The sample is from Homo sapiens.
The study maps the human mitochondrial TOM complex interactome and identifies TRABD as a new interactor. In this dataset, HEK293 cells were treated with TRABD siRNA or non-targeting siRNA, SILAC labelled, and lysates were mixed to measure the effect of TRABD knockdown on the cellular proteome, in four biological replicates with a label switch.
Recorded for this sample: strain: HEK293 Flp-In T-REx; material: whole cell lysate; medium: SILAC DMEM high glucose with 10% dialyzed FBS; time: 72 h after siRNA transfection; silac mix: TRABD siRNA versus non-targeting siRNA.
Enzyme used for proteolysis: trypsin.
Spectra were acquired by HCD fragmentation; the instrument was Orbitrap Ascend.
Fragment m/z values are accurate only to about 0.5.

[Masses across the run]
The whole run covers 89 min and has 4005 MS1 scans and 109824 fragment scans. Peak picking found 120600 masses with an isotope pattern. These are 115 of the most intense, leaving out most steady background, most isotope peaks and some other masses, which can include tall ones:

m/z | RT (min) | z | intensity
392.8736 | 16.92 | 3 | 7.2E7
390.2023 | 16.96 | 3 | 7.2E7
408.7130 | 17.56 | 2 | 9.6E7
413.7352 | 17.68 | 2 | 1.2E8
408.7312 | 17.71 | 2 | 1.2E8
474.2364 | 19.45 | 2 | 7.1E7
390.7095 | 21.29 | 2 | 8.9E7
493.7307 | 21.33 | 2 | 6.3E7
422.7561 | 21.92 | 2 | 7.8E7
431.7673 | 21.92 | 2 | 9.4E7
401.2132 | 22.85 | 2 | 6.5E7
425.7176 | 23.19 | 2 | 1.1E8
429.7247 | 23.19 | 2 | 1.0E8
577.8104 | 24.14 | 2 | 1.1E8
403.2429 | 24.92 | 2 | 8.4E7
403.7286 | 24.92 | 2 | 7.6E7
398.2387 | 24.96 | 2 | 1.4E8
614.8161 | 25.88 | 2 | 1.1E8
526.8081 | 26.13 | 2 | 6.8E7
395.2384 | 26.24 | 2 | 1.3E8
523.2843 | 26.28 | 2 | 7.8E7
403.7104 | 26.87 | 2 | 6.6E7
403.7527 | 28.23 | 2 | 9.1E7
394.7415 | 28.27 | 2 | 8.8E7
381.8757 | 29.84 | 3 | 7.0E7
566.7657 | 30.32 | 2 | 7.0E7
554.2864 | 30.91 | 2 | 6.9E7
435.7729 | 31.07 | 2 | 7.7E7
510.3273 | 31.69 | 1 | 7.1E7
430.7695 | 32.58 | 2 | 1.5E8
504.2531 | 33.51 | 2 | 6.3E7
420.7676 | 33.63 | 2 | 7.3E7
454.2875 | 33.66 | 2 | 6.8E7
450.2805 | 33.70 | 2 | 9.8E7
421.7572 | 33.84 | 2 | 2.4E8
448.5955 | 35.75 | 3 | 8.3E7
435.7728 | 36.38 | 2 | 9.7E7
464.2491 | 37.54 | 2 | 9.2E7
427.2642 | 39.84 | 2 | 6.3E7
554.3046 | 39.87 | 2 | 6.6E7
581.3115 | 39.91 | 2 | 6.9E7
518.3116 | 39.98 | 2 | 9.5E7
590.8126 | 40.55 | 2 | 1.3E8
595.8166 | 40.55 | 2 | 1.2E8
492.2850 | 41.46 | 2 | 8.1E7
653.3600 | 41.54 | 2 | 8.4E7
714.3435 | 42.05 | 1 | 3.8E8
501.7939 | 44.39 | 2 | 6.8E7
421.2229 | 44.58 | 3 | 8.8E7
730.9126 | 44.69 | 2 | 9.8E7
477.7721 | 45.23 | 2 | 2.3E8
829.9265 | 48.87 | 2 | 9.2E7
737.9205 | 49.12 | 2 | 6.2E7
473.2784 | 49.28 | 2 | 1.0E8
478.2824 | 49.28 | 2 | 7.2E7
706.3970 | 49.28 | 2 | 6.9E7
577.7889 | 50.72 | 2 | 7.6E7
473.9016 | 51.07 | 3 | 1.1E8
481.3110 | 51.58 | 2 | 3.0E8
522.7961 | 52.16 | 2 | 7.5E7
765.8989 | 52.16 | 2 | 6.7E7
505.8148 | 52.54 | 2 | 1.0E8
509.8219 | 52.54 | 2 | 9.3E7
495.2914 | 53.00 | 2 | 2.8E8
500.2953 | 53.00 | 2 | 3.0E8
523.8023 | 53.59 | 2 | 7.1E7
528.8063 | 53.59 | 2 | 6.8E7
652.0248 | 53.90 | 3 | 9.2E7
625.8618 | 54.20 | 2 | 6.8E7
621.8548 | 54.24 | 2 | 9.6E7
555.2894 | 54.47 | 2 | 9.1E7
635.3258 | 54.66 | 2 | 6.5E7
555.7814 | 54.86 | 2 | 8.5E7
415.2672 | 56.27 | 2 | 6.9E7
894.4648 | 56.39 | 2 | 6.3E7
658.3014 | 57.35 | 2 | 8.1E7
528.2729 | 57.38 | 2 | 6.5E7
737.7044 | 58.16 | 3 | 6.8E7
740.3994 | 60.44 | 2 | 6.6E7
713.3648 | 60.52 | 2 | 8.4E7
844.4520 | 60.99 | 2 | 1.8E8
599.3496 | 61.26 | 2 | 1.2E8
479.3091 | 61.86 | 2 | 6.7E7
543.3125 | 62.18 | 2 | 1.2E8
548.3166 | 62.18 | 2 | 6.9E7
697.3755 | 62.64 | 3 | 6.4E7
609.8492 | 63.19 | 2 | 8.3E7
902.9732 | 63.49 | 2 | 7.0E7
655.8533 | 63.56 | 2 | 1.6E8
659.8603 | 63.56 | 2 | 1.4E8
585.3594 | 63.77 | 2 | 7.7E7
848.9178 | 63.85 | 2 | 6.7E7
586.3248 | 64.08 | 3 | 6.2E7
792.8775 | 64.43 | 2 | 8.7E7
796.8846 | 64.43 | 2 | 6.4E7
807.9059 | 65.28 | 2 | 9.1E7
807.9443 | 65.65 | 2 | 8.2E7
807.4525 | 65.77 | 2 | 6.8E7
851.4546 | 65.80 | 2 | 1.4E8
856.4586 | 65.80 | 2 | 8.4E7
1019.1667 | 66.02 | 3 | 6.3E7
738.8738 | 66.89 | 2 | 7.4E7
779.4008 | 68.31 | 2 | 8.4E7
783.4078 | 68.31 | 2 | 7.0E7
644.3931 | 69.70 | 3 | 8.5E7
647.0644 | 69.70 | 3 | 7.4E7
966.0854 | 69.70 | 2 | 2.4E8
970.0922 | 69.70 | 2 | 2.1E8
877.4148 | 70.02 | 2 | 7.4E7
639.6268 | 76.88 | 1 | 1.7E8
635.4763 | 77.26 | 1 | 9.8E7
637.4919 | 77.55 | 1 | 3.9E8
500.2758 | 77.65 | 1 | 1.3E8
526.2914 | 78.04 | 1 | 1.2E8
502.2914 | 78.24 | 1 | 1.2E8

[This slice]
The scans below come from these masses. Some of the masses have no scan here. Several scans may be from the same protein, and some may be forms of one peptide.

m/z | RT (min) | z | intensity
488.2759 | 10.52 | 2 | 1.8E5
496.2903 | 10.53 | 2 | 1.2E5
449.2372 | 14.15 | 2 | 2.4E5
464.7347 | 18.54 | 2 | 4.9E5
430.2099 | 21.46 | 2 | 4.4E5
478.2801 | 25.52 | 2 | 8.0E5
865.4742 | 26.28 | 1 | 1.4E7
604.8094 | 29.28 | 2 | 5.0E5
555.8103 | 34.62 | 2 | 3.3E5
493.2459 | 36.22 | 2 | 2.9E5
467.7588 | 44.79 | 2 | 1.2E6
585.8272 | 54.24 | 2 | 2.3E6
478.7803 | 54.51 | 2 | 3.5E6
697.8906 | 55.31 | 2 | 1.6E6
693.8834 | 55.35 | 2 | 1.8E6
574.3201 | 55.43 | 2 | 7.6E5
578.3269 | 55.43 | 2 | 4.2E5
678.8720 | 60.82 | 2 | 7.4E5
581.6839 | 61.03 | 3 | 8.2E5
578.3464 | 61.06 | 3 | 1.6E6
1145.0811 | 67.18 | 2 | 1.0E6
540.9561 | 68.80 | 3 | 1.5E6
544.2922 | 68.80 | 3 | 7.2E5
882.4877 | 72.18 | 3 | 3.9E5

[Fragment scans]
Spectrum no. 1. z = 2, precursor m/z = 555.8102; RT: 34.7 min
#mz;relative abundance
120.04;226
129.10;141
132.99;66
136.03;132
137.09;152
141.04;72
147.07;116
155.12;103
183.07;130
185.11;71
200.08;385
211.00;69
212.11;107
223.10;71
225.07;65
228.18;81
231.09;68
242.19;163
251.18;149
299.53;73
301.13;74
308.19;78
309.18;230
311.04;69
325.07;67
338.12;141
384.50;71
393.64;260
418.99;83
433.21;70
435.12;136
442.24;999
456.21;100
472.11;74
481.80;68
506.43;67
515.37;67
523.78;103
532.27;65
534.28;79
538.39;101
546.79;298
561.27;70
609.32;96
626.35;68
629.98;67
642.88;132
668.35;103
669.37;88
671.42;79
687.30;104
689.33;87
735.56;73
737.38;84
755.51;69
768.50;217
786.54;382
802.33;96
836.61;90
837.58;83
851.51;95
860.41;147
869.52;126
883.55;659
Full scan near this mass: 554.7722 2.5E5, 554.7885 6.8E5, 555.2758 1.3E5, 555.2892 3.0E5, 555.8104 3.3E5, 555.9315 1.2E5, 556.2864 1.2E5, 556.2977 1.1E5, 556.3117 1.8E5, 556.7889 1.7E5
Top candidate: (+57.02)-AVPVESPVQK
Estimated confidence: 0.55
Other possibilities: NLPPLTEAQK (confidence 0.10); something unlisted (confidence 0.35)
From: Adenosine 3'-phospho 5'-phosphosulfate transporter 1 (SLC35B2, Q8TB61), if the peptide is right
Identified fragments (first sequence): 129.10 -> b(1), 147.07 -> y(1), 200.08 -> a(2), 228.18 -> b(2), 325.07 -> b(3), 442.24 -> y(8)++, 546.79 -> parent-H2O++, 687.30 -> y(6), 737.38 -> b(7), 768.50 -> y(7)-H2O, 786.54 -> y(7), 836.61 -> b(8), 883.55 -> y(8)

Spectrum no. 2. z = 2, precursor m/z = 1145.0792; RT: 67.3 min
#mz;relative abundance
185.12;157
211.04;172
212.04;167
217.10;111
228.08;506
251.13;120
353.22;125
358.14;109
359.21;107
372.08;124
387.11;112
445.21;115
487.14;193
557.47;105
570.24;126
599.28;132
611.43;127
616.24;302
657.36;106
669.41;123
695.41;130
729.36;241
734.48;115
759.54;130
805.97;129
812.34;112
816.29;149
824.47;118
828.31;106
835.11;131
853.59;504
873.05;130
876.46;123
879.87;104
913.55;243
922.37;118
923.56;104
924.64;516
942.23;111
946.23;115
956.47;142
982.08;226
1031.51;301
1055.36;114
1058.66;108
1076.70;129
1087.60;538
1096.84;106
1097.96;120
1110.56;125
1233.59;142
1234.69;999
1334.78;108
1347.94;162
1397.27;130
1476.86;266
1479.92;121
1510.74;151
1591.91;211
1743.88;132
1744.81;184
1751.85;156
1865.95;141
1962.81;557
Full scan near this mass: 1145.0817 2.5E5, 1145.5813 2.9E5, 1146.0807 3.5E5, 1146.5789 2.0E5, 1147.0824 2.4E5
Top candidate: VQVPNC(+57.02)DEIFYAGTGNLLLR(+10.01)
Estimated confidence: 0.99
From: Coatomer subunit alpha (COPA, P53621)
Identified fragments: 185.12 -> y(1), 211.04 -> b(2)-NH3, 228.08 -> b(2), 695.41 -> y(6), 853.59 -> y(8), 876.46 -> y(15)++, 924.64 -> y(9), 982.08 -> y(17)++, 1031.51 -> y(18)++, 1055.36 -> b(9), 1087.60 -> y(10), 1234.69 -> y(11), 1347.94 -> y(12), 1476.86 -> y(13), 1591.91 -> y(14), 1751.85 -> y(15), 1865.95 -> y(16), 1962.81 -> y(17)

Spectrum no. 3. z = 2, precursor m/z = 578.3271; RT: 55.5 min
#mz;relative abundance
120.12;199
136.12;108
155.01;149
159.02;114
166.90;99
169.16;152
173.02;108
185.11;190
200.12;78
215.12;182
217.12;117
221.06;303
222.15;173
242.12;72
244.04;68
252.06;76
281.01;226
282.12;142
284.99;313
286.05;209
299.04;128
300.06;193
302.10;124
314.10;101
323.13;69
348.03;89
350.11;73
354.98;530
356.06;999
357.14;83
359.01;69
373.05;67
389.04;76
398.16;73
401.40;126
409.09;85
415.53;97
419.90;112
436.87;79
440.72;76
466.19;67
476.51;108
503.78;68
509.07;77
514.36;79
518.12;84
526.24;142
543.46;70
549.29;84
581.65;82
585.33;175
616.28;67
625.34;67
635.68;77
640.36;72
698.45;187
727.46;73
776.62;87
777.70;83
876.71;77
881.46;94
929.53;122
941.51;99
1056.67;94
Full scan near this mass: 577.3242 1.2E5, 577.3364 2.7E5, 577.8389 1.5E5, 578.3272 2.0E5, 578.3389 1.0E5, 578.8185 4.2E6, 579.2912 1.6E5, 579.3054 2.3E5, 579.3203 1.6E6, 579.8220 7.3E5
Top candidate: VDDQIAIVFK(+8.01)
Estimated confidence: 0.99
From: Serine/threonine-protein phosphatase 2A activator (PTPA, Q15257)
Identified fragments: 120.12 -> immonium F, 155.01 -> y(1), 215.12 -> b(2), 302.10 -> y(2) or a(3), 401.40 -> y(3), 514.36 -> y(4), 585.33 -> y(5), 625.34 -> b(6)-NH3, 698.45 -> y(6), 727.46 -> a(7), 941.51 -> y(8), 1056.67 -> y(9)

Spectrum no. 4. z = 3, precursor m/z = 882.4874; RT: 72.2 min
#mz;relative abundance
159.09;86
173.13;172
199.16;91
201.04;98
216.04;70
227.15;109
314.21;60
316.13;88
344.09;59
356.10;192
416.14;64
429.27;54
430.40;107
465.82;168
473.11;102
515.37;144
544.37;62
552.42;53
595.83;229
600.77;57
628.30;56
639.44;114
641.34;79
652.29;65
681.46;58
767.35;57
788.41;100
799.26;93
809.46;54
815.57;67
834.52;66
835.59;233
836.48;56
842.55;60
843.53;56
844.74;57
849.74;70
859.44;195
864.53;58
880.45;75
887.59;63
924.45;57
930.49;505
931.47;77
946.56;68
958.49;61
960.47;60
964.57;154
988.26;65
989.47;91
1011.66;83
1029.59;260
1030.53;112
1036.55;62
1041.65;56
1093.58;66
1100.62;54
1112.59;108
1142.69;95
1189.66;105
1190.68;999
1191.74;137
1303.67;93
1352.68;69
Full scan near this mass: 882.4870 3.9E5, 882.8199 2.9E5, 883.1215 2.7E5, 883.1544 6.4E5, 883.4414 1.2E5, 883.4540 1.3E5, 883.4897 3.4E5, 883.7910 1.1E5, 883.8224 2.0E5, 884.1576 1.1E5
Top candidate: TVPVFESVEAAVLLPEEPVSQLGVK(+8.01)
Estimated confidence: 0.90
From: Transducin beta-like protein 3 (TBL3, Q12788)
Identified fragments: 173.13 -> a(2), 199.16 -> b(4)++, 201.04 -> b(2), 430.40 -> b(8)++, 544.37 -> b(5), 552.42 -> y(5), 595.83 -> y(11)++, 639.44 -> y(6), 652.29 -> y(12)++, 835.59 -> y(8), 836.48 -> y(8) isotope, 859.44 -> b(8), 946.56 -> y(9)-H2O, 960.47 -> a(9), 964.57 -> y(9), 1093.58 -> y(10), 1112.59 -> b(11)-H2O, 1190.68 -> y(11), 1191.74 -> y(11) isotope, 1303.67 -> y(12)

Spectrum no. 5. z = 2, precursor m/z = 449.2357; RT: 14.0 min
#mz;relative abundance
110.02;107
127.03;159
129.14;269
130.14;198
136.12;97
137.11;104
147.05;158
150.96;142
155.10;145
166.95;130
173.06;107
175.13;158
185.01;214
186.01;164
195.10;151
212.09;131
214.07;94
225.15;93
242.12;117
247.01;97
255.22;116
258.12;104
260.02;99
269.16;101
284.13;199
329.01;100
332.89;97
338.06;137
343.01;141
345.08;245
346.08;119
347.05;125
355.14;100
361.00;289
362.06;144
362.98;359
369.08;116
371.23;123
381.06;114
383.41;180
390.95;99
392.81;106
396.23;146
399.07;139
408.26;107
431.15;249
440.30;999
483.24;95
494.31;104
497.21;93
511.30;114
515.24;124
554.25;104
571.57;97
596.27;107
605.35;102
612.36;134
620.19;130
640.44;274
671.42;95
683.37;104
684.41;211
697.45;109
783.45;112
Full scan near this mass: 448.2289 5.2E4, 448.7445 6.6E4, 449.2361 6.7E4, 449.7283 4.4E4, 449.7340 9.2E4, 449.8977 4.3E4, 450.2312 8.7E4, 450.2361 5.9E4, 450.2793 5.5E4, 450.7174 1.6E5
Top candidate: QEEQVVR(+10.01)
Estimated confidence: 0.99
From: Transducin beta-like protein 3 (TBL3, Q12788)
Identified fragments: 185.01 -> y(1), 258.12 -> b(2), 284.13 -> y(2), 369.08 -> b(3)-H2O, 383.41 -> y(3), 440.30 -> parent-H2O++, 497.21 -> b(4)-H2O, 511.30 -> y(4), 515.24 -> b(4), 596.27 -> b(5)-H2O, 640.44 -> y(5)

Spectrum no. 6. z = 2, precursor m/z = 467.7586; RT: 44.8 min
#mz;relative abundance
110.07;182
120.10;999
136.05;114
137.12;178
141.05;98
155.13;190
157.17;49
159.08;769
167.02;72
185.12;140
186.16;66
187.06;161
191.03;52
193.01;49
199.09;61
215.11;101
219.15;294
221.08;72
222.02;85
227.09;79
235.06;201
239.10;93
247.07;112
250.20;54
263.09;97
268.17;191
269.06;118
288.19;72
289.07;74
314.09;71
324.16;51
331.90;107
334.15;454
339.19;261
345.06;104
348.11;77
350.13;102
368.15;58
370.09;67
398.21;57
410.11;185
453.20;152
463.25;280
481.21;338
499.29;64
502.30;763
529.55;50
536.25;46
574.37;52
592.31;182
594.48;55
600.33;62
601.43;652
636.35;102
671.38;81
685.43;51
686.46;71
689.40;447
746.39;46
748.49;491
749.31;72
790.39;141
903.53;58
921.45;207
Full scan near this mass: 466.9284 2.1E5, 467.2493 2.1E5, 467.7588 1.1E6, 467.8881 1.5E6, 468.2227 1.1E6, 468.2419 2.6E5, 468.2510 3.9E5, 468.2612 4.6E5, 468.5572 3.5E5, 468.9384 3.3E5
Top candidate: DAFVYAIK(+8.01)
Estimated confidence: 0.99
From: Transmembrane 9 superfamily member 3 (TM9SF3, Q9HD45)
Identified fragments: 120.10 -> immonium F, 136.05 -> immonium Y, 137.12 -> y(1)-H2O, 155.13 -> y(1), 159.08 -> a(2), 187.06 -> b(2), 250.20 -> y(2)-H2O, 268.17 -> y(2), 334.15 -> b(3), 339.19 -> y(3), 502.30 -> y(4), 601.43 -> y(5), 748.49 -> y(6), 749.31 -> y(6) isotope

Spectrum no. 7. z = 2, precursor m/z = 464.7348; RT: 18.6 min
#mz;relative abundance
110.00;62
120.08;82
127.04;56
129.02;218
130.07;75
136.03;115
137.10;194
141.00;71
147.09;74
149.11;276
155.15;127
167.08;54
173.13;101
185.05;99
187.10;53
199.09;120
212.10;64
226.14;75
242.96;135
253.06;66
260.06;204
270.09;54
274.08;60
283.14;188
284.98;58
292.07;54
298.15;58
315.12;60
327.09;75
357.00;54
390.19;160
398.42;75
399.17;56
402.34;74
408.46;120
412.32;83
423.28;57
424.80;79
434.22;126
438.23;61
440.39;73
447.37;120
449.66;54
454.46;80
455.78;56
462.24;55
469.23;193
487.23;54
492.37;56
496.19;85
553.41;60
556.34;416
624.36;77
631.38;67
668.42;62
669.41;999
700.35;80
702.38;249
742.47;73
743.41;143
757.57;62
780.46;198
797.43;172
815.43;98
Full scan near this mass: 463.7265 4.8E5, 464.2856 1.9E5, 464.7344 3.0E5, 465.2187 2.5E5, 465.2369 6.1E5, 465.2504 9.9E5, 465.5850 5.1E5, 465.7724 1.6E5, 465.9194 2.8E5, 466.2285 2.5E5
Top candidate: MQLSGEGAK(+8.01)
Estimated confidence: 0.99
From: Mitochondrial 2-oxoglutarate/malate carrier protein (SLC25A11, Q02978)
Identified fragments: 137.10 -> y(1)-H2O, 155.15 -> y(1), 226.14 -> y(2), 260.06 -> b(2), 283.14 -> y(3), 412.32 -> y(4), 455.78 -> parent-H2O++, 469.23 -> y(5), 556.34 -> y(6), 669.41 -> y(7), 780.46 -> y(8)-NH3, 797.43 -> y(8)

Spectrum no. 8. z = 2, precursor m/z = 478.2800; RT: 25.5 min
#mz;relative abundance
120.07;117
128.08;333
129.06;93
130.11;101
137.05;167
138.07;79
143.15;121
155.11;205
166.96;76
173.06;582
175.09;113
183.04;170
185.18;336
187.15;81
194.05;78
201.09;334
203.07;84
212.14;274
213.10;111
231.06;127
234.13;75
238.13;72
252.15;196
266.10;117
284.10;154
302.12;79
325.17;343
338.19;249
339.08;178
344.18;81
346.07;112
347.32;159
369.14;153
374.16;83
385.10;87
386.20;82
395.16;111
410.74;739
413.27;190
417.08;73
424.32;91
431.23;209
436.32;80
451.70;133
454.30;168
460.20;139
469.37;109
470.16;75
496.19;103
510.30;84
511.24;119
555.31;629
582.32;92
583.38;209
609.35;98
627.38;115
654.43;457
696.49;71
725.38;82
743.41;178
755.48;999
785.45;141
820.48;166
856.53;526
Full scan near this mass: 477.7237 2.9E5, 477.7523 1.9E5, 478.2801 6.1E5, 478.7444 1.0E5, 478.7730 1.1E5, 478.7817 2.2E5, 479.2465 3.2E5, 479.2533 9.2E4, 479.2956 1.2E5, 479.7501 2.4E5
Top candidate: VTTVTEIGK(+8.01)
Estimated confidence: 0.99
From: Coatomer subunit alpha (COPA, P53621)
Identified fragments: 155.11 -> y(1), 173.06 -> a(2), 183.04 -> b(2)-H2O, 194.05 -> y(2)-H2O, 201.09 -> b(2), 212.14 -> y(2), 284.10 -> b(3)-H2O, 302.12 -> b(3), 325.17 -> y(3), 454.30 -> y(4), 469.37 -> parent-H2O++, 555.31 -> y(5), 654.43 -> y(6), 755.48 -> y(7), 856.53 -> y(8)

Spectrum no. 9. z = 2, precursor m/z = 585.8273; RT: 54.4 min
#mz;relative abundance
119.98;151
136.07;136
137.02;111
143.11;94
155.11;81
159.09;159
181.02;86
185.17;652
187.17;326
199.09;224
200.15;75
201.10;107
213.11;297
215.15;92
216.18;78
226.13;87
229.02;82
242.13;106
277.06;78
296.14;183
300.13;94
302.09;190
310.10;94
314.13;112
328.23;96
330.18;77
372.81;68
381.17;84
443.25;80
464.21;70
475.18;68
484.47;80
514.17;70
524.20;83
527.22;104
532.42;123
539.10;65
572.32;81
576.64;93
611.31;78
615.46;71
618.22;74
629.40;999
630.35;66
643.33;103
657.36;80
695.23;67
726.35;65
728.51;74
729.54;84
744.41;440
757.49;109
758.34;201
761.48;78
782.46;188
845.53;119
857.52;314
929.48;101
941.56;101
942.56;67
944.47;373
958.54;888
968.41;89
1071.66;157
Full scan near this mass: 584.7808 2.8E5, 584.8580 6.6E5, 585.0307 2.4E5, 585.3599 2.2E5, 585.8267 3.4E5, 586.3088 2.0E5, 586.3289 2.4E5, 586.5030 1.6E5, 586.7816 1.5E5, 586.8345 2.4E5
Top candidate: VLTIDPTEFK(+8.01)
Estimated confidence: 0.99
From: Coatomer subunit alpha (COPA, P53621)
Identified fragments: 119.98 -> immonium F, 155.11 -> y(1), 185.17 -> a(2), 213.11 -> b(2), 302.09 -> y(2), 314.13 -> b(3), 372.81 -> y(6)++, 532.42 -> y(4), 611.31 -> y(5)-H2O, 629.40 -> y(5), 630.35 -> y(5) isotope, 726.35 -> y(6)-H2O, 744.41 -> y(6), 857.52 -> y(7), 941.56 -> y(8)-NH3, 942.56 -> y(8)-NH3 isotope, 958.54 -> y(8), 1071.66 -> y(9)

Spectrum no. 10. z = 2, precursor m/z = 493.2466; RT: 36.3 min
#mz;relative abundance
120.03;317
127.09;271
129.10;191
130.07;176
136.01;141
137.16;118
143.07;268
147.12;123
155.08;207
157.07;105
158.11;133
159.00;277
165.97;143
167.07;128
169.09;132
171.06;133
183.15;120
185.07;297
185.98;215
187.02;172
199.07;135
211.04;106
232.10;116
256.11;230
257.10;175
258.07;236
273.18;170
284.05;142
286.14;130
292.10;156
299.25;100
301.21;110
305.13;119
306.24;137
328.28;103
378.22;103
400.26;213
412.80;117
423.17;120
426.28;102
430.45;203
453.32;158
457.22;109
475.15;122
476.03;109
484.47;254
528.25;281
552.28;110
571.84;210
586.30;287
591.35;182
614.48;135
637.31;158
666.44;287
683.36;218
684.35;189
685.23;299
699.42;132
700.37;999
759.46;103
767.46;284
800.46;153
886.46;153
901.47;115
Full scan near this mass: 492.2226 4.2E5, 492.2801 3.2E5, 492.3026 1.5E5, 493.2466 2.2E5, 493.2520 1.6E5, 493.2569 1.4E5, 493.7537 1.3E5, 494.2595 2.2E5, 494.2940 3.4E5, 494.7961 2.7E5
Top candidate: VWNWQSR(+10.01)
Estimated confidence: 0.99
From: Coatomer subunit alpha (COPA, P53621)
Identified fragments: 159.00 -> immonium W, 185.07 -> y(1), 286.14 -> b(2), 400.26 -> y(3) or b(3), 484.47 -> parent-H2O++, 586.30 -> y(4) or b(4), 683.36 -> y(5)-NH3, 700.37 -> y(5), 886.46 -> y(6)

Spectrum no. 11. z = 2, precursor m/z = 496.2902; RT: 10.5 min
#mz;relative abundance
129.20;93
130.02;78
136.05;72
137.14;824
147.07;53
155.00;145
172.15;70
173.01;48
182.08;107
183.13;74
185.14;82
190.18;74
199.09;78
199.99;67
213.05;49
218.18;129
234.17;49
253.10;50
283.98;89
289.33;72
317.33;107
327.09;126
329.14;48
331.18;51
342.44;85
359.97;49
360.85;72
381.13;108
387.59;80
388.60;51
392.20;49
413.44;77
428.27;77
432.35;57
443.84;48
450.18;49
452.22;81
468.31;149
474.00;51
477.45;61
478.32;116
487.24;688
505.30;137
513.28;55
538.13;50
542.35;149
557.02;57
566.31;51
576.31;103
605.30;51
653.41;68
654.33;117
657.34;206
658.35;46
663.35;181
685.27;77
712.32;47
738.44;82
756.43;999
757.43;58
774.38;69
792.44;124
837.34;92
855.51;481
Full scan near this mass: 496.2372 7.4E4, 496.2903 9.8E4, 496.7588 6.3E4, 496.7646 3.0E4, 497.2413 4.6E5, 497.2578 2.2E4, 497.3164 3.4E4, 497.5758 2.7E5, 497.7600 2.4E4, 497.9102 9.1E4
Top candidate: K(+8.01)VVDNTTAK(+8.01)
Estimated confidence: 0.99
From: Ras-related protein Rab-1B (RAB1B, Q9H0U4) (or a close relative)
Identified fragments: 137.14 -> y(1)-H2O, 155.00 -> y(1), 218.18 -> b(2)-H2O, 317.33 -> b(3)-H2O, 327.09 -> y(3), 329.14 -> y(6)++, 432.35 -> b(4)-H2O, 487.24 -> parent-H2O++, 542.35 -> y(5), 657.34 -> y(6), 658.35 -> y(6) isotope, 738.44 -> y(7)-H2O or a(7), 756.43 -> y(7), 757.43 -> y(7) isotope, 855.51 -> y(8)

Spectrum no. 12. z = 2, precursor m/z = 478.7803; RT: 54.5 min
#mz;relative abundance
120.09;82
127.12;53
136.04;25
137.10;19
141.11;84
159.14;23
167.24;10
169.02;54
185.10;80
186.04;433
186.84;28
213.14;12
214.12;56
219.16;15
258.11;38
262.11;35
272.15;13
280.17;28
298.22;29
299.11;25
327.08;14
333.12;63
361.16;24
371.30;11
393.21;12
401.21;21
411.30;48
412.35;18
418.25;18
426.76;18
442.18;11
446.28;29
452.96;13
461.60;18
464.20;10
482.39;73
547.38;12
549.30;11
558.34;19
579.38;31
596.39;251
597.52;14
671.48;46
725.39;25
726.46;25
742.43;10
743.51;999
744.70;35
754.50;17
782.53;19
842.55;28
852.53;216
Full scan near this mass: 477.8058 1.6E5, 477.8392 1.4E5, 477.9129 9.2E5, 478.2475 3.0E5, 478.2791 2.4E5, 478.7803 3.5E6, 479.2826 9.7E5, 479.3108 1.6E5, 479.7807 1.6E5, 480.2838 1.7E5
Top candidate: NVFNALIR(+10.01)
Estimated confidence: 0.99
From: Mitochondrial 2-oxoglutarate/malate carrier protein (SLC25A11, Q02978)
Identified fragments: 120.09 -> immonium F, 185.10 -> y(1), 186.04 -> a(2), 214.12 -> b(2), 280.17 -> y(2)-H2O, 298.22 -> y(2), 333.12 -> a(3), 361.16 -> b(3), 411.30 -> y(3), 412.35 -> y(3) isotope, 482.39 -> y(4), 579.38 -> y(5)-NH3, 596.39 -> y(5), 597.52 -> y(5) isotope, 743.51 -> y(6), 744.70 -> y(6) isotope, 842.55 -> y(7)

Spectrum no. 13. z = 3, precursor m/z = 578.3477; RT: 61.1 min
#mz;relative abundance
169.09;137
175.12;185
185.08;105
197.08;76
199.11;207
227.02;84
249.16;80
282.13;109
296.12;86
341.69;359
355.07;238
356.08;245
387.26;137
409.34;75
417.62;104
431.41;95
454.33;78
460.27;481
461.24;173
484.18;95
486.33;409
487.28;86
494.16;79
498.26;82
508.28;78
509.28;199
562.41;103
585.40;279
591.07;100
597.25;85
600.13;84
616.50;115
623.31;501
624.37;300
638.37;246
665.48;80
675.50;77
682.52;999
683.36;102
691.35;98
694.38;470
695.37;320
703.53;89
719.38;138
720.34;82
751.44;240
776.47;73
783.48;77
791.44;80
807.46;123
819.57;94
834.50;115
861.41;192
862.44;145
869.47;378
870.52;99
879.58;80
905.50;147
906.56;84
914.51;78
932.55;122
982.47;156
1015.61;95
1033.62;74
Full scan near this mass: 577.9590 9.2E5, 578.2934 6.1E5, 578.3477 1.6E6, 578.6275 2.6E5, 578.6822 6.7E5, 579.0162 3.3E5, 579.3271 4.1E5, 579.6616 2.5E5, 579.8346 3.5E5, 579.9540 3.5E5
Top candidate: LPLHTLTSSTPVVLVR
Estimated confidence: 0.99
From: Transmembrane protein 11, mitochondrial (TMEM11, P17152)
Identified fragments: 175.12 -> y(1), 341.69 -> y(6)++, 387.26 -> y(3), 486.33 -> y(4), 487.28 -> y(4) isotope, 508.28 -> y(14)+++, 562.41 -> b(5), 585.40 -> y(5), 675.50 -> b(6), 682.52 -> y(6), 683.36 -> y(6) isotope, 776.47 -> b(7), 783.48 -> y(7), 932.55 -> b(9)-H2O, 1033.62 -> b(10)-H2O

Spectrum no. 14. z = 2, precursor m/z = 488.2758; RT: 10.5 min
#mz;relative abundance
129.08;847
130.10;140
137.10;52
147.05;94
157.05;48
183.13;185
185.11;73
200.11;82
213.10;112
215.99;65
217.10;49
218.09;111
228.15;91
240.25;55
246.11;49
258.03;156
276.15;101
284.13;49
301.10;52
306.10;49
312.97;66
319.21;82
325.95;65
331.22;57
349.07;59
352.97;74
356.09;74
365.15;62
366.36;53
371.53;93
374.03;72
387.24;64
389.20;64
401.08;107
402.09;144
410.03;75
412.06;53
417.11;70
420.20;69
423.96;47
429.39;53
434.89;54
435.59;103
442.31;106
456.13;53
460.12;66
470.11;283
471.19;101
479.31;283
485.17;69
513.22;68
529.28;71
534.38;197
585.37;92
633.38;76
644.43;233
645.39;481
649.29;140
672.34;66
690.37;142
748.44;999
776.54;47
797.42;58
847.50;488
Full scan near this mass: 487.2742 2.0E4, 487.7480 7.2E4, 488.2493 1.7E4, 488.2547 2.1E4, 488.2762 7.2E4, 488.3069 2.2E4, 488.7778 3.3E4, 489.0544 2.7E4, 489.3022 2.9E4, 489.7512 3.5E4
Top candidate: KVVDNTTAK
Estimated confidence: 0.99
From: Ras-related protein Rab-1B (RAB1B, Q9H0U4) (or a close relative)
Identified fragments: 129.08 -> y(1)-H2O, 147.05 -> y(1), 200.11 -> y(2)-H2O or a(2), 218.09 -> y(2), 228.15 -> b(2), 301.10 -> y(3)-H2O, 319.21 -> y(3), 420.20 -> y(4), 442.31 -> b(4), 479.31 -> parent-H2O++, 534.38 -> y(5), 649.29 -> y(6), 748.44 -> y(7), 847.50 -> y(8)

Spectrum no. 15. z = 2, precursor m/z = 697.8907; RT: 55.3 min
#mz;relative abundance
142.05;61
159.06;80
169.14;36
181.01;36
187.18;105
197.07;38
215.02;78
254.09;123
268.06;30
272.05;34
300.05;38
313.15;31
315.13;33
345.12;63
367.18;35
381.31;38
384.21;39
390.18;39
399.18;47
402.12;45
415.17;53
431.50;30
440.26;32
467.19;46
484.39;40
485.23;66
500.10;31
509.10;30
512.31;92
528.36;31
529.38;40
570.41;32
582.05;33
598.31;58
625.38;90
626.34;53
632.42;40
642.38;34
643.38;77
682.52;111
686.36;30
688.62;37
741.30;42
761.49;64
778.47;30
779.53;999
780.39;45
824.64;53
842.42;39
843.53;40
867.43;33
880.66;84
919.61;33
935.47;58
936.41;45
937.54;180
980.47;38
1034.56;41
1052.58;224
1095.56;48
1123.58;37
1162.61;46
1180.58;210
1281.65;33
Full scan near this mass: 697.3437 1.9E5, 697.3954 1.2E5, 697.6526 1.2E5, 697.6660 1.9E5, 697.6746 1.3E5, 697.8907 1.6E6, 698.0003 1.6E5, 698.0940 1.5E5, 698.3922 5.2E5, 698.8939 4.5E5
Top candidate: LTGADGTPPGFLLK(+8.01)
Estimated confidence: 0.99
From: Mitochondrial 2-oxoglutarate/malate carrier protein (SLC25A11, Q02978)
Identified fragments: 187.18 -> a(2), 197.07 -> b(2)-H2O, 215.02 -> b(2), 254.09 -> b(3)-H2O, 268.06 -> y(2), 272.05 -> b(3), 315.13 -> a(4), 381.31 -> y(3), 440.26 -> b(5)-H2O, 528.36 -> y(4), 598.31 -> b(7)-H2O, 682.52 -> y(6), 761.49 -> y(7)-H2O, 779.53 -> y(7), 780.39 -> y(7) isotope, 867.43 -> b(10), 880.66 -> y(8), 919.61 -> y(9)-H2O, 937.54 -> y(9), 1034.56 -> y(10)-H2O, 1052.58 -> y(10), 1123.58 -> y(11), 1162.61 -> y(12)-H2O, 1180.58 -> y(12), 1281.65 -> y(13)

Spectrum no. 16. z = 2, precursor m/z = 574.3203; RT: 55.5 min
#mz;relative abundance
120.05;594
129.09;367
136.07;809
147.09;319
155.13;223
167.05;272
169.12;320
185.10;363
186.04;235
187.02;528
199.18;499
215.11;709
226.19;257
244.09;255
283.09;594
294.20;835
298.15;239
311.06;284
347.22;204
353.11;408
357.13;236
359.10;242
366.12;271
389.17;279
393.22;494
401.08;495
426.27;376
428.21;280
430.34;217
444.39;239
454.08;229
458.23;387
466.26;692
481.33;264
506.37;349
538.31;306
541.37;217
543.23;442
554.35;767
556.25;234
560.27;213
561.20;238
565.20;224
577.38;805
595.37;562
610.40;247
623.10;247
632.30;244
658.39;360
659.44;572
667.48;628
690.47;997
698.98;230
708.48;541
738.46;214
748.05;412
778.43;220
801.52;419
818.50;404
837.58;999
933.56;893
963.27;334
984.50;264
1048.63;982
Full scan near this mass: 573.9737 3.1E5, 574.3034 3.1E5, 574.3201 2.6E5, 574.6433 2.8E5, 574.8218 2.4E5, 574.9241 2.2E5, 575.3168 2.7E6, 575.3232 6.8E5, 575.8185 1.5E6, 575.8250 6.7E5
Against scan 3, this peptide measures about 8.01 Da lighter. Shared peaks include scan 3's b(2). Shifted by that mass: that scan's y(1) to 147.09, y(3) to 393.22, y(4) to 506.37, y(5) to 577.38, y(6) to 690.47.
Top candidate: VDDQIAIVFK
Estimated confidence: 0.99
From: Serine/threonine-protein phosphatase 2A activator (PTPA, Q15257)
Identified fragments: 120.05 -> immonium F, 129.09 -> y(1)-H2O, 147.09 -> y(1), 187.02 -> a(2), 215.11 -> b(2), 294.20 -> y(2), 393.22 -> y(3), 458.23 -> b(4), 506.37 -> y(4), 560.27 -> y(5)-NH3, 565.20 -> parent-H2O++, 577.38 -> y(5), 690.47 -> y(6), 738.46 -> b(7)-NH3, 818.50 -> y(7), 933.56 -> y(8), 984.50 -> b(9)-NH3, 1048.63 -> y(9)

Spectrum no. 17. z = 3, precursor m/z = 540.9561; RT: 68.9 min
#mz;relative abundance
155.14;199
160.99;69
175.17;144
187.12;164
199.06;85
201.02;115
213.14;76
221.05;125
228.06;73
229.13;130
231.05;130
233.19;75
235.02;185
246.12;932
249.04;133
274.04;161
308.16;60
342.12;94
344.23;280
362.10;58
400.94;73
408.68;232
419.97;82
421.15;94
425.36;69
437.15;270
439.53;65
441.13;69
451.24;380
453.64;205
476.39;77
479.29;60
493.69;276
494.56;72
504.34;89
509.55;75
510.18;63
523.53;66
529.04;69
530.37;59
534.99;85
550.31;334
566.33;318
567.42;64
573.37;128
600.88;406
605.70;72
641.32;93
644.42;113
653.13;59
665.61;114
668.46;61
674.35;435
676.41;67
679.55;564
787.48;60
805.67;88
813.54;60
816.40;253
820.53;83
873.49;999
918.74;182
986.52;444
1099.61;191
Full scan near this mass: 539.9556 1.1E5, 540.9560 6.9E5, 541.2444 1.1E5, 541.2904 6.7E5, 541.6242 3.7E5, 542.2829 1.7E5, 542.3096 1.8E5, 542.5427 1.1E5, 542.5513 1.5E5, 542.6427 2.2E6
Top candidate: C(+57.02)LFTLLGHLDYIR
Estimated confidence: 0.99
From: Coatomer subunit alpha (COPA, P53621)
Identified fragments: 175.17 -> y(1), 246.12 -> a(2), 274.04 -> b(2), 408.68 -> y(6)++, 421.15 -> b(3), 437.15 -> y(7)++, 451.24 -> y(3), 493.69 -> y(8)++, 534.99 -> parent-H2O+++, 550.31 -> y(9)++, 566.33 -> y(4), 567.42 -> y(4) isotope, 600.88 -> y(10)++, 674.35 -> y(11)++, 679.55 -> y(5), 787.48 -> b(7)-H2O, 816.40 -> y(6), 873.49 -> y(7), 986.52 -> y(8), 1099.61 -> y(9)

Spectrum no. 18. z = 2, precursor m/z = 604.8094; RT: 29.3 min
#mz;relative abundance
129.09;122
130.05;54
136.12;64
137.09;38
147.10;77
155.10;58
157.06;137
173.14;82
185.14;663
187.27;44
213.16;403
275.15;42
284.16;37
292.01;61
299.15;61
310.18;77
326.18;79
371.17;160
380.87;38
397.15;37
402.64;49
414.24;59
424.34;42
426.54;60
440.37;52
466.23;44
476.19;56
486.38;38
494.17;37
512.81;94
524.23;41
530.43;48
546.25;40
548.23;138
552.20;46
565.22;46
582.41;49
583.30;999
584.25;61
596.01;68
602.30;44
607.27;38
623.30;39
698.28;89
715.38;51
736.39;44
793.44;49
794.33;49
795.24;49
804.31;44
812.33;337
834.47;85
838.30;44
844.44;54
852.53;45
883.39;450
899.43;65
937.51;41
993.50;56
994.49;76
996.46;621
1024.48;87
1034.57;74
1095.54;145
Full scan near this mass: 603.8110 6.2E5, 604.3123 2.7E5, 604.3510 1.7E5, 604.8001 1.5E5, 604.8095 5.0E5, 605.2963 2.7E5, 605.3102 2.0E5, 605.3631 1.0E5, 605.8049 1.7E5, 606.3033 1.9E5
Top candidate: IVLANDPDADR(+10.01)
Estimated confidence: 0.99
From: Phosphopentomutase (PGM2, Q96G03)
Identified fragments: 185.14 -> y(1) or a(2), 213.16 -> b(2), 326.18 -> b(3), 371.17 -> y(3), 548.23 -> y(10)++, 565.22 -> y(5)-H2O, 583.30 -> y(5), 584.25 -> y(5) isotope, 698.28 -> y(6), 794.33 -> y(7)-H2O, 812.33 -> y(7), 883.39 -> y(8), 996.46 -> y(9), 1024.48 -> b(10), 1095.54 -> y(10)

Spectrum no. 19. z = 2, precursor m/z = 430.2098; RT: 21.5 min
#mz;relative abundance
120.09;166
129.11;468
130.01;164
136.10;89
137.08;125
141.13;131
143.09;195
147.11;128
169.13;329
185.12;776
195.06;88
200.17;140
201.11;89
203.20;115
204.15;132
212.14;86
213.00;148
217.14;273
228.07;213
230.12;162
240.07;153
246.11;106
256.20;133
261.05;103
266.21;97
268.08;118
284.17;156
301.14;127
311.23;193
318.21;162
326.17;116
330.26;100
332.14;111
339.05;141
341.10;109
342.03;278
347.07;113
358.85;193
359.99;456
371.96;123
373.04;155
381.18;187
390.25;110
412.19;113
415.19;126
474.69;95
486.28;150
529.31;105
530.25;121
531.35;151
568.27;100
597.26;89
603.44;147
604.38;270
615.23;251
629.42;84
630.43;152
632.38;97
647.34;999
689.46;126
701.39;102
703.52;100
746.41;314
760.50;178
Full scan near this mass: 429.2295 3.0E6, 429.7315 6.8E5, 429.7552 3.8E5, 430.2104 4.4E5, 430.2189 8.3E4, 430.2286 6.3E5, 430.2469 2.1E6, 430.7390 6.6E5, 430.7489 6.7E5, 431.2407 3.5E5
Top candidate: no peptide assigned

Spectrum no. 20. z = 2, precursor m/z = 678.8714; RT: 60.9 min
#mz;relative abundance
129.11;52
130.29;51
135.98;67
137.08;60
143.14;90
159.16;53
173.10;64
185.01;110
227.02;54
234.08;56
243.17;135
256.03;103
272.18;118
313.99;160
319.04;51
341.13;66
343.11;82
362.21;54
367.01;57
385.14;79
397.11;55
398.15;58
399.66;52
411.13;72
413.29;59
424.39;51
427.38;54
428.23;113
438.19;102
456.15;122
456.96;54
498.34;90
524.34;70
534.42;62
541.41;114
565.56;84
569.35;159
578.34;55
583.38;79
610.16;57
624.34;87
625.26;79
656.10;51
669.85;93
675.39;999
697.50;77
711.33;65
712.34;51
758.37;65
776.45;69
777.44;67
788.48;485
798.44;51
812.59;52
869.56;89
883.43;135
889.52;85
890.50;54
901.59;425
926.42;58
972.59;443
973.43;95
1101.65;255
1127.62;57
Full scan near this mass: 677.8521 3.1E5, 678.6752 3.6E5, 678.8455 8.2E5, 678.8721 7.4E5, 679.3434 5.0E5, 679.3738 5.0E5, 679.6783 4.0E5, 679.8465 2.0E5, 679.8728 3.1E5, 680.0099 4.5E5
Top candidate: AALEALLPYTER(+10.01)
Estimated confidence: 0.99
From: Transducin beta-like protein 3 (TBL3, Q12788)
Identified fragments: 135.98 -> immonium Y, 143.14 -> b(2), 385.14 -> b(4), 398.15 -> y(3)-NH3, 428.23 -> a(5), 438.19 -> b(5)-H2O, 456.15 -> b(5), 541.41 -> a(6), 569.35 -> b(6), 578.34 -> y(4), 669.85 -> parent-H2O++, 675.39 -> y(5), 788.48 -> y(6), 901.59 -> y(7), 972.59 -> y(8), 973.43 -> y(8) isotope, 1101.65 -> y(9)

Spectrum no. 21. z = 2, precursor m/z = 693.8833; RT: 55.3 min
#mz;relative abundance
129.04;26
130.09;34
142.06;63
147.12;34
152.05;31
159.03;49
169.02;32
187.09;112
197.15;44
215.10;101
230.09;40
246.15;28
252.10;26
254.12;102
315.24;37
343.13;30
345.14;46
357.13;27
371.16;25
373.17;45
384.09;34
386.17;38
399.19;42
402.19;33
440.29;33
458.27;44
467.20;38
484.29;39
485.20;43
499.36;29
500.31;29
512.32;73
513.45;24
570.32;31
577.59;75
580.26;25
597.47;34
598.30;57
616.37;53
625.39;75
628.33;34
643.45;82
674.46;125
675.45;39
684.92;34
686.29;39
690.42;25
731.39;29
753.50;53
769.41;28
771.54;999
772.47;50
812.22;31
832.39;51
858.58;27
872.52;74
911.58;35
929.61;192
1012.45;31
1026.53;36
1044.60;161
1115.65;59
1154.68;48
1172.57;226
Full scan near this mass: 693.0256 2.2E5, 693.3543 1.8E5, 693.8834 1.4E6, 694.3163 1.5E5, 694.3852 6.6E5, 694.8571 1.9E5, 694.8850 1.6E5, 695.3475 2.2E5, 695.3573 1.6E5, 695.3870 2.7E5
Relative to scan 15, the neutral mass is about 8.01 Da lighter. The peaks in common include scan 15's b(2). Shifted by that mass: scan 15's y(3) to 373.17, y(6) to 674.46, y(7) to 771.54, y(8) to 872.52, y(9) to 929.61.
Top candidate: LTGADGTPPGFLLK
Estimated confidence: 0.99
From: Mitochondrial 2-oxoglutarate/malate carrier protein (SLC25A11, Q02978)
Identified fragments: 129.04 -> y(1)-H2O, 130.09 -> y(1)-NH3, 147.12 -> y(1), 187.09 -> a(2), 197.15 -> b(2)-H2O, 215.10 -> b(2), 254.12 -> b(3)-H2O, 315.24 -> a(4), 373.17 -> y(3), 440.29 -> b(5)-H2O, 458.27 -> b(5), 598.30 -> b(7)-H2O, 616.37 -> b(7), 674.46 -> y(6), 675.45 -> y(6) isotope, 684.92 -> parent-H2O++, 753.50 -> y(7)-H2O, 771.54 -> y(7), 772.47 -> y(7) isotope, 872.52 -> y(8), 911.58 -> y(9)-H2O, 929.61 -> y(9), 1026.53 -> y(10)-H2O, 1044.60 -> y(10), 1115.65 -> y(11), 1154.68 -> y(12)-H2O, 1172.57 -> y(12)

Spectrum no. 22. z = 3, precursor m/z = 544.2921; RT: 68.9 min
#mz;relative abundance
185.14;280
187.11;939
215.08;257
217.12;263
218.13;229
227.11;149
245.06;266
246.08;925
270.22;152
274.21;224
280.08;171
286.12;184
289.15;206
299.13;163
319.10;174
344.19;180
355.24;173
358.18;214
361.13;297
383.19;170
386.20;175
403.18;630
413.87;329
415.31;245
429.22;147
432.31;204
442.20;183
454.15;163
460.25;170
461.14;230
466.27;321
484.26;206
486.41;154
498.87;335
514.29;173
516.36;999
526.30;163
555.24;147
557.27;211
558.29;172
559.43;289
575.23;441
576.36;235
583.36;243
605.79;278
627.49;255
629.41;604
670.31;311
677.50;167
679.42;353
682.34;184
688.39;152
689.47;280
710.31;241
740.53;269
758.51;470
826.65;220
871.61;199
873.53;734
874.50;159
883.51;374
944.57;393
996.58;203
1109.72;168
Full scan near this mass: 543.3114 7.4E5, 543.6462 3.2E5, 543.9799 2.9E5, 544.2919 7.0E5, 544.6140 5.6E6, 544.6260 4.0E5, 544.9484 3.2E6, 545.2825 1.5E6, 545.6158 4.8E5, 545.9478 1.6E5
Compared with scan 17, this peptide measures about 10.01 Da heavier. Shared peaks include that scan's b(2). Moved by the same mass, divided by the ion's charge: that scan's y(1) to 185.14, y(3) to 461.14, y(5) to 689.47, y(6) to 826.65, y(6)++ to 413.87.
Top candidate: C(+57.02)LFTLLGHLDYIR(+10.01)
Estimated confidence: 0.99
From: Coatomer subunit alpha (COPA, P53621)
Identified fragments: 185.14 -> y(1), 246.08 -> a(2), 274.21 -> b(2), 403.18 -> b(7)++ or b(3)-H2O, 413.87 -> y(6)++, 442.20 -> y(7)++, 461.14 -> y(3), 498.87 -> y(8)++, 555.24 -> y(9)++, 605.79 -> y(10)++, 679.42 -> y(11)++, 689.47 -> y(5), 826.65 -> y(6), 883.51 -> y(7), 996.58 -> y(8), 1109.72 -> y(9)

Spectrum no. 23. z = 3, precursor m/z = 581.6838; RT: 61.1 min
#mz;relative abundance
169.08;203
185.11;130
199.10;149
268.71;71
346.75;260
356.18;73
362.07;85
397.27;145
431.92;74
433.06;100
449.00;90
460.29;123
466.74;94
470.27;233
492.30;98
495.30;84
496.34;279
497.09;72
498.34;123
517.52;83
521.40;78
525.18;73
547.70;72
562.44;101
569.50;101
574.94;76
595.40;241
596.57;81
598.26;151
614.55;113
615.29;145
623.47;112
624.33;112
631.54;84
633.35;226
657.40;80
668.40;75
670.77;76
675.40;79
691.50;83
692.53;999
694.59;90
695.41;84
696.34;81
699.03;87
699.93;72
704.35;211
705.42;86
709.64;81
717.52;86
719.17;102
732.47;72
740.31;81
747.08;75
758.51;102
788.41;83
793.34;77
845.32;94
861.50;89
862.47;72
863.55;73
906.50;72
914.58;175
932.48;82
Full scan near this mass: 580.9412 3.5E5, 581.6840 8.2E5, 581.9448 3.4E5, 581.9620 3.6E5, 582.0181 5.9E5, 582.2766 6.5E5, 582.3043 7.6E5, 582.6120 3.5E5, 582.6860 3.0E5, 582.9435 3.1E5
Relative to scan 13, this peptide measures about 10.01 Da heavier. Shared peaks include scan 13's b(5). Moved by the same mass: that scan's y(1) to 185.11, y(3) to 397.27, y(4) to 496.34, y(5) to 595.40, y(6) to 692.53.
Top candidate: LPLHTLTSSTPVVLVR(+10.01)
Estimated confidence: 0.99
From: Transmembrane protein 11, mitochondrial (TMEM11, P17152)
Identified fragments: 185.11 -> y(1), 199.10 -> y(3)++, 346.75 -> y(6)++, 397.27 -> y(3), 431.92 -> y(8)-H2O++, 466.74 -> b(9)-H2O++, 496.34 -> y(4), 562.44 -> b(5), 574.94 -> b(11)++, 595.40 -> y(5), 596.57 -> y(5) isotope, 615.29 -> b(12)-H2O++, 624.33 -> b(12)++, 657.40 -> b(6)-H2O, 692.53 -> y(6), 932.48 -> b(9)-H2O

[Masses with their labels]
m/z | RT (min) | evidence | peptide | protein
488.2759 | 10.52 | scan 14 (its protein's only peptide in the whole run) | KVVDNTTAK | RAB1B (or a close relative) (rests on one peptide)
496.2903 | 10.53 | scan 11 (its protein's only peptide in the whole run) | K(+8.01)VVDNTTAK(+8.01) | RAB1B (or a close relative) (rests on one peptide)
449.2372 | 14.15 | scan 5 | QEEQVVR(+10.01) | TBL3
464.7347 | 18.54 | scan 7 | MQLSGEGAK(+8.01) | SLC25A11
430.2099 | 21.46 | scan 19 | no label | -
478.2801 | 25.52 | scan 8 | VTTVTEIGK(+8.01) | COPA
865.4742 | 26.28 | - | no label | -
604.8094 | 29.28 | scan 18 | IVLANDPDADR(+10.01) | PGM2
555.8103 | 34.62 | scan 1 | (+57.02)-AVPVESPVQK (uncertain) | SLC35B2, if the peptide is right
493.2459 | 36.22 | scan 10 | VWNWQSR(+10.01) | COPA
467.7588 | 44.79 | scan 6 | DAFVYAIK(+8.01) | TM9SF3
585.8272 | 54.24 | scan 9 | VLTIDPTEFK(+8.01) | COPA
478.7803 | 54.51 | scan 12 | NVFNALIR(+10.01) | SLC25A11
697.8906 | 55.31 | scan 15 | LTGADGTPPGFLLK(+8.01) | SLC25A11
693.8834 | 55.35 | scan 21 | LTGADGTPPGFLLK | SLC25A11
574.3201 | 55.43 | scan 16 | VDDQIAIVFK | PTPA
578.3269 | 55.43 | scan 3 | VDDQIAIVFK(+8.01) | PTPA
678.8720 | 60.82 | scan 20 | AALEALLPYTER(+10.01) | TBL3
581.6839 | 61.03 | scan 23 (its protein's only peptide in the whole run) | LPLHTLTSSTPVVLVR(+10.01) | TMEM11 (rests on one peptide)
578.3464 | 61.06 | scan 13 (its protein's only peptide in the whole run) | LPLHTLTSSTPVVLVR | TMEM11 (rests on one peptide)
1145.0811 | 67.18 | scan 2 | VQVPNC(+57.02)DEIFYAGTGNLLLR(+10.01) | COPA
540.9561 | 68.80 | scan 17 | C(+57.02)LFTLLGHLDYIR | COPA
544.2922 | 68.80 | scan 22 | C(+57.02)LFTLLGHLDYIR(+10.01) | COPA
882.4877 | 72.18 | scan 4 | TVPVFESVEAAVLLPEEPVSQLGVK(+8.01) | TBL3

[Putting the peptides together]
- Scans 2, 8, 9, 10, 17 and 22: 5 peptides of Coatomer subunit alpha (COPA, P53621). These scans cover residues 85-97, 119-125, 448-467, 589-598 and 1203-1211 of its 1224 residues.
- Scans 4, 5 and 20: 3 peptides of Transducin beta-like protein 3 (TBL3, Q12788). These scans cover residues 232-256, 647-653 and 755-766 of its 808 residues.
- Scans 7, 12, 15 and 21: 3 peptides of Mitochondrial 2-oxoglutarate/malate carrier protein (SLC25A11, Q02978). These scans cover residues 49-57, 109-122 and 163-170 of its 314 residues.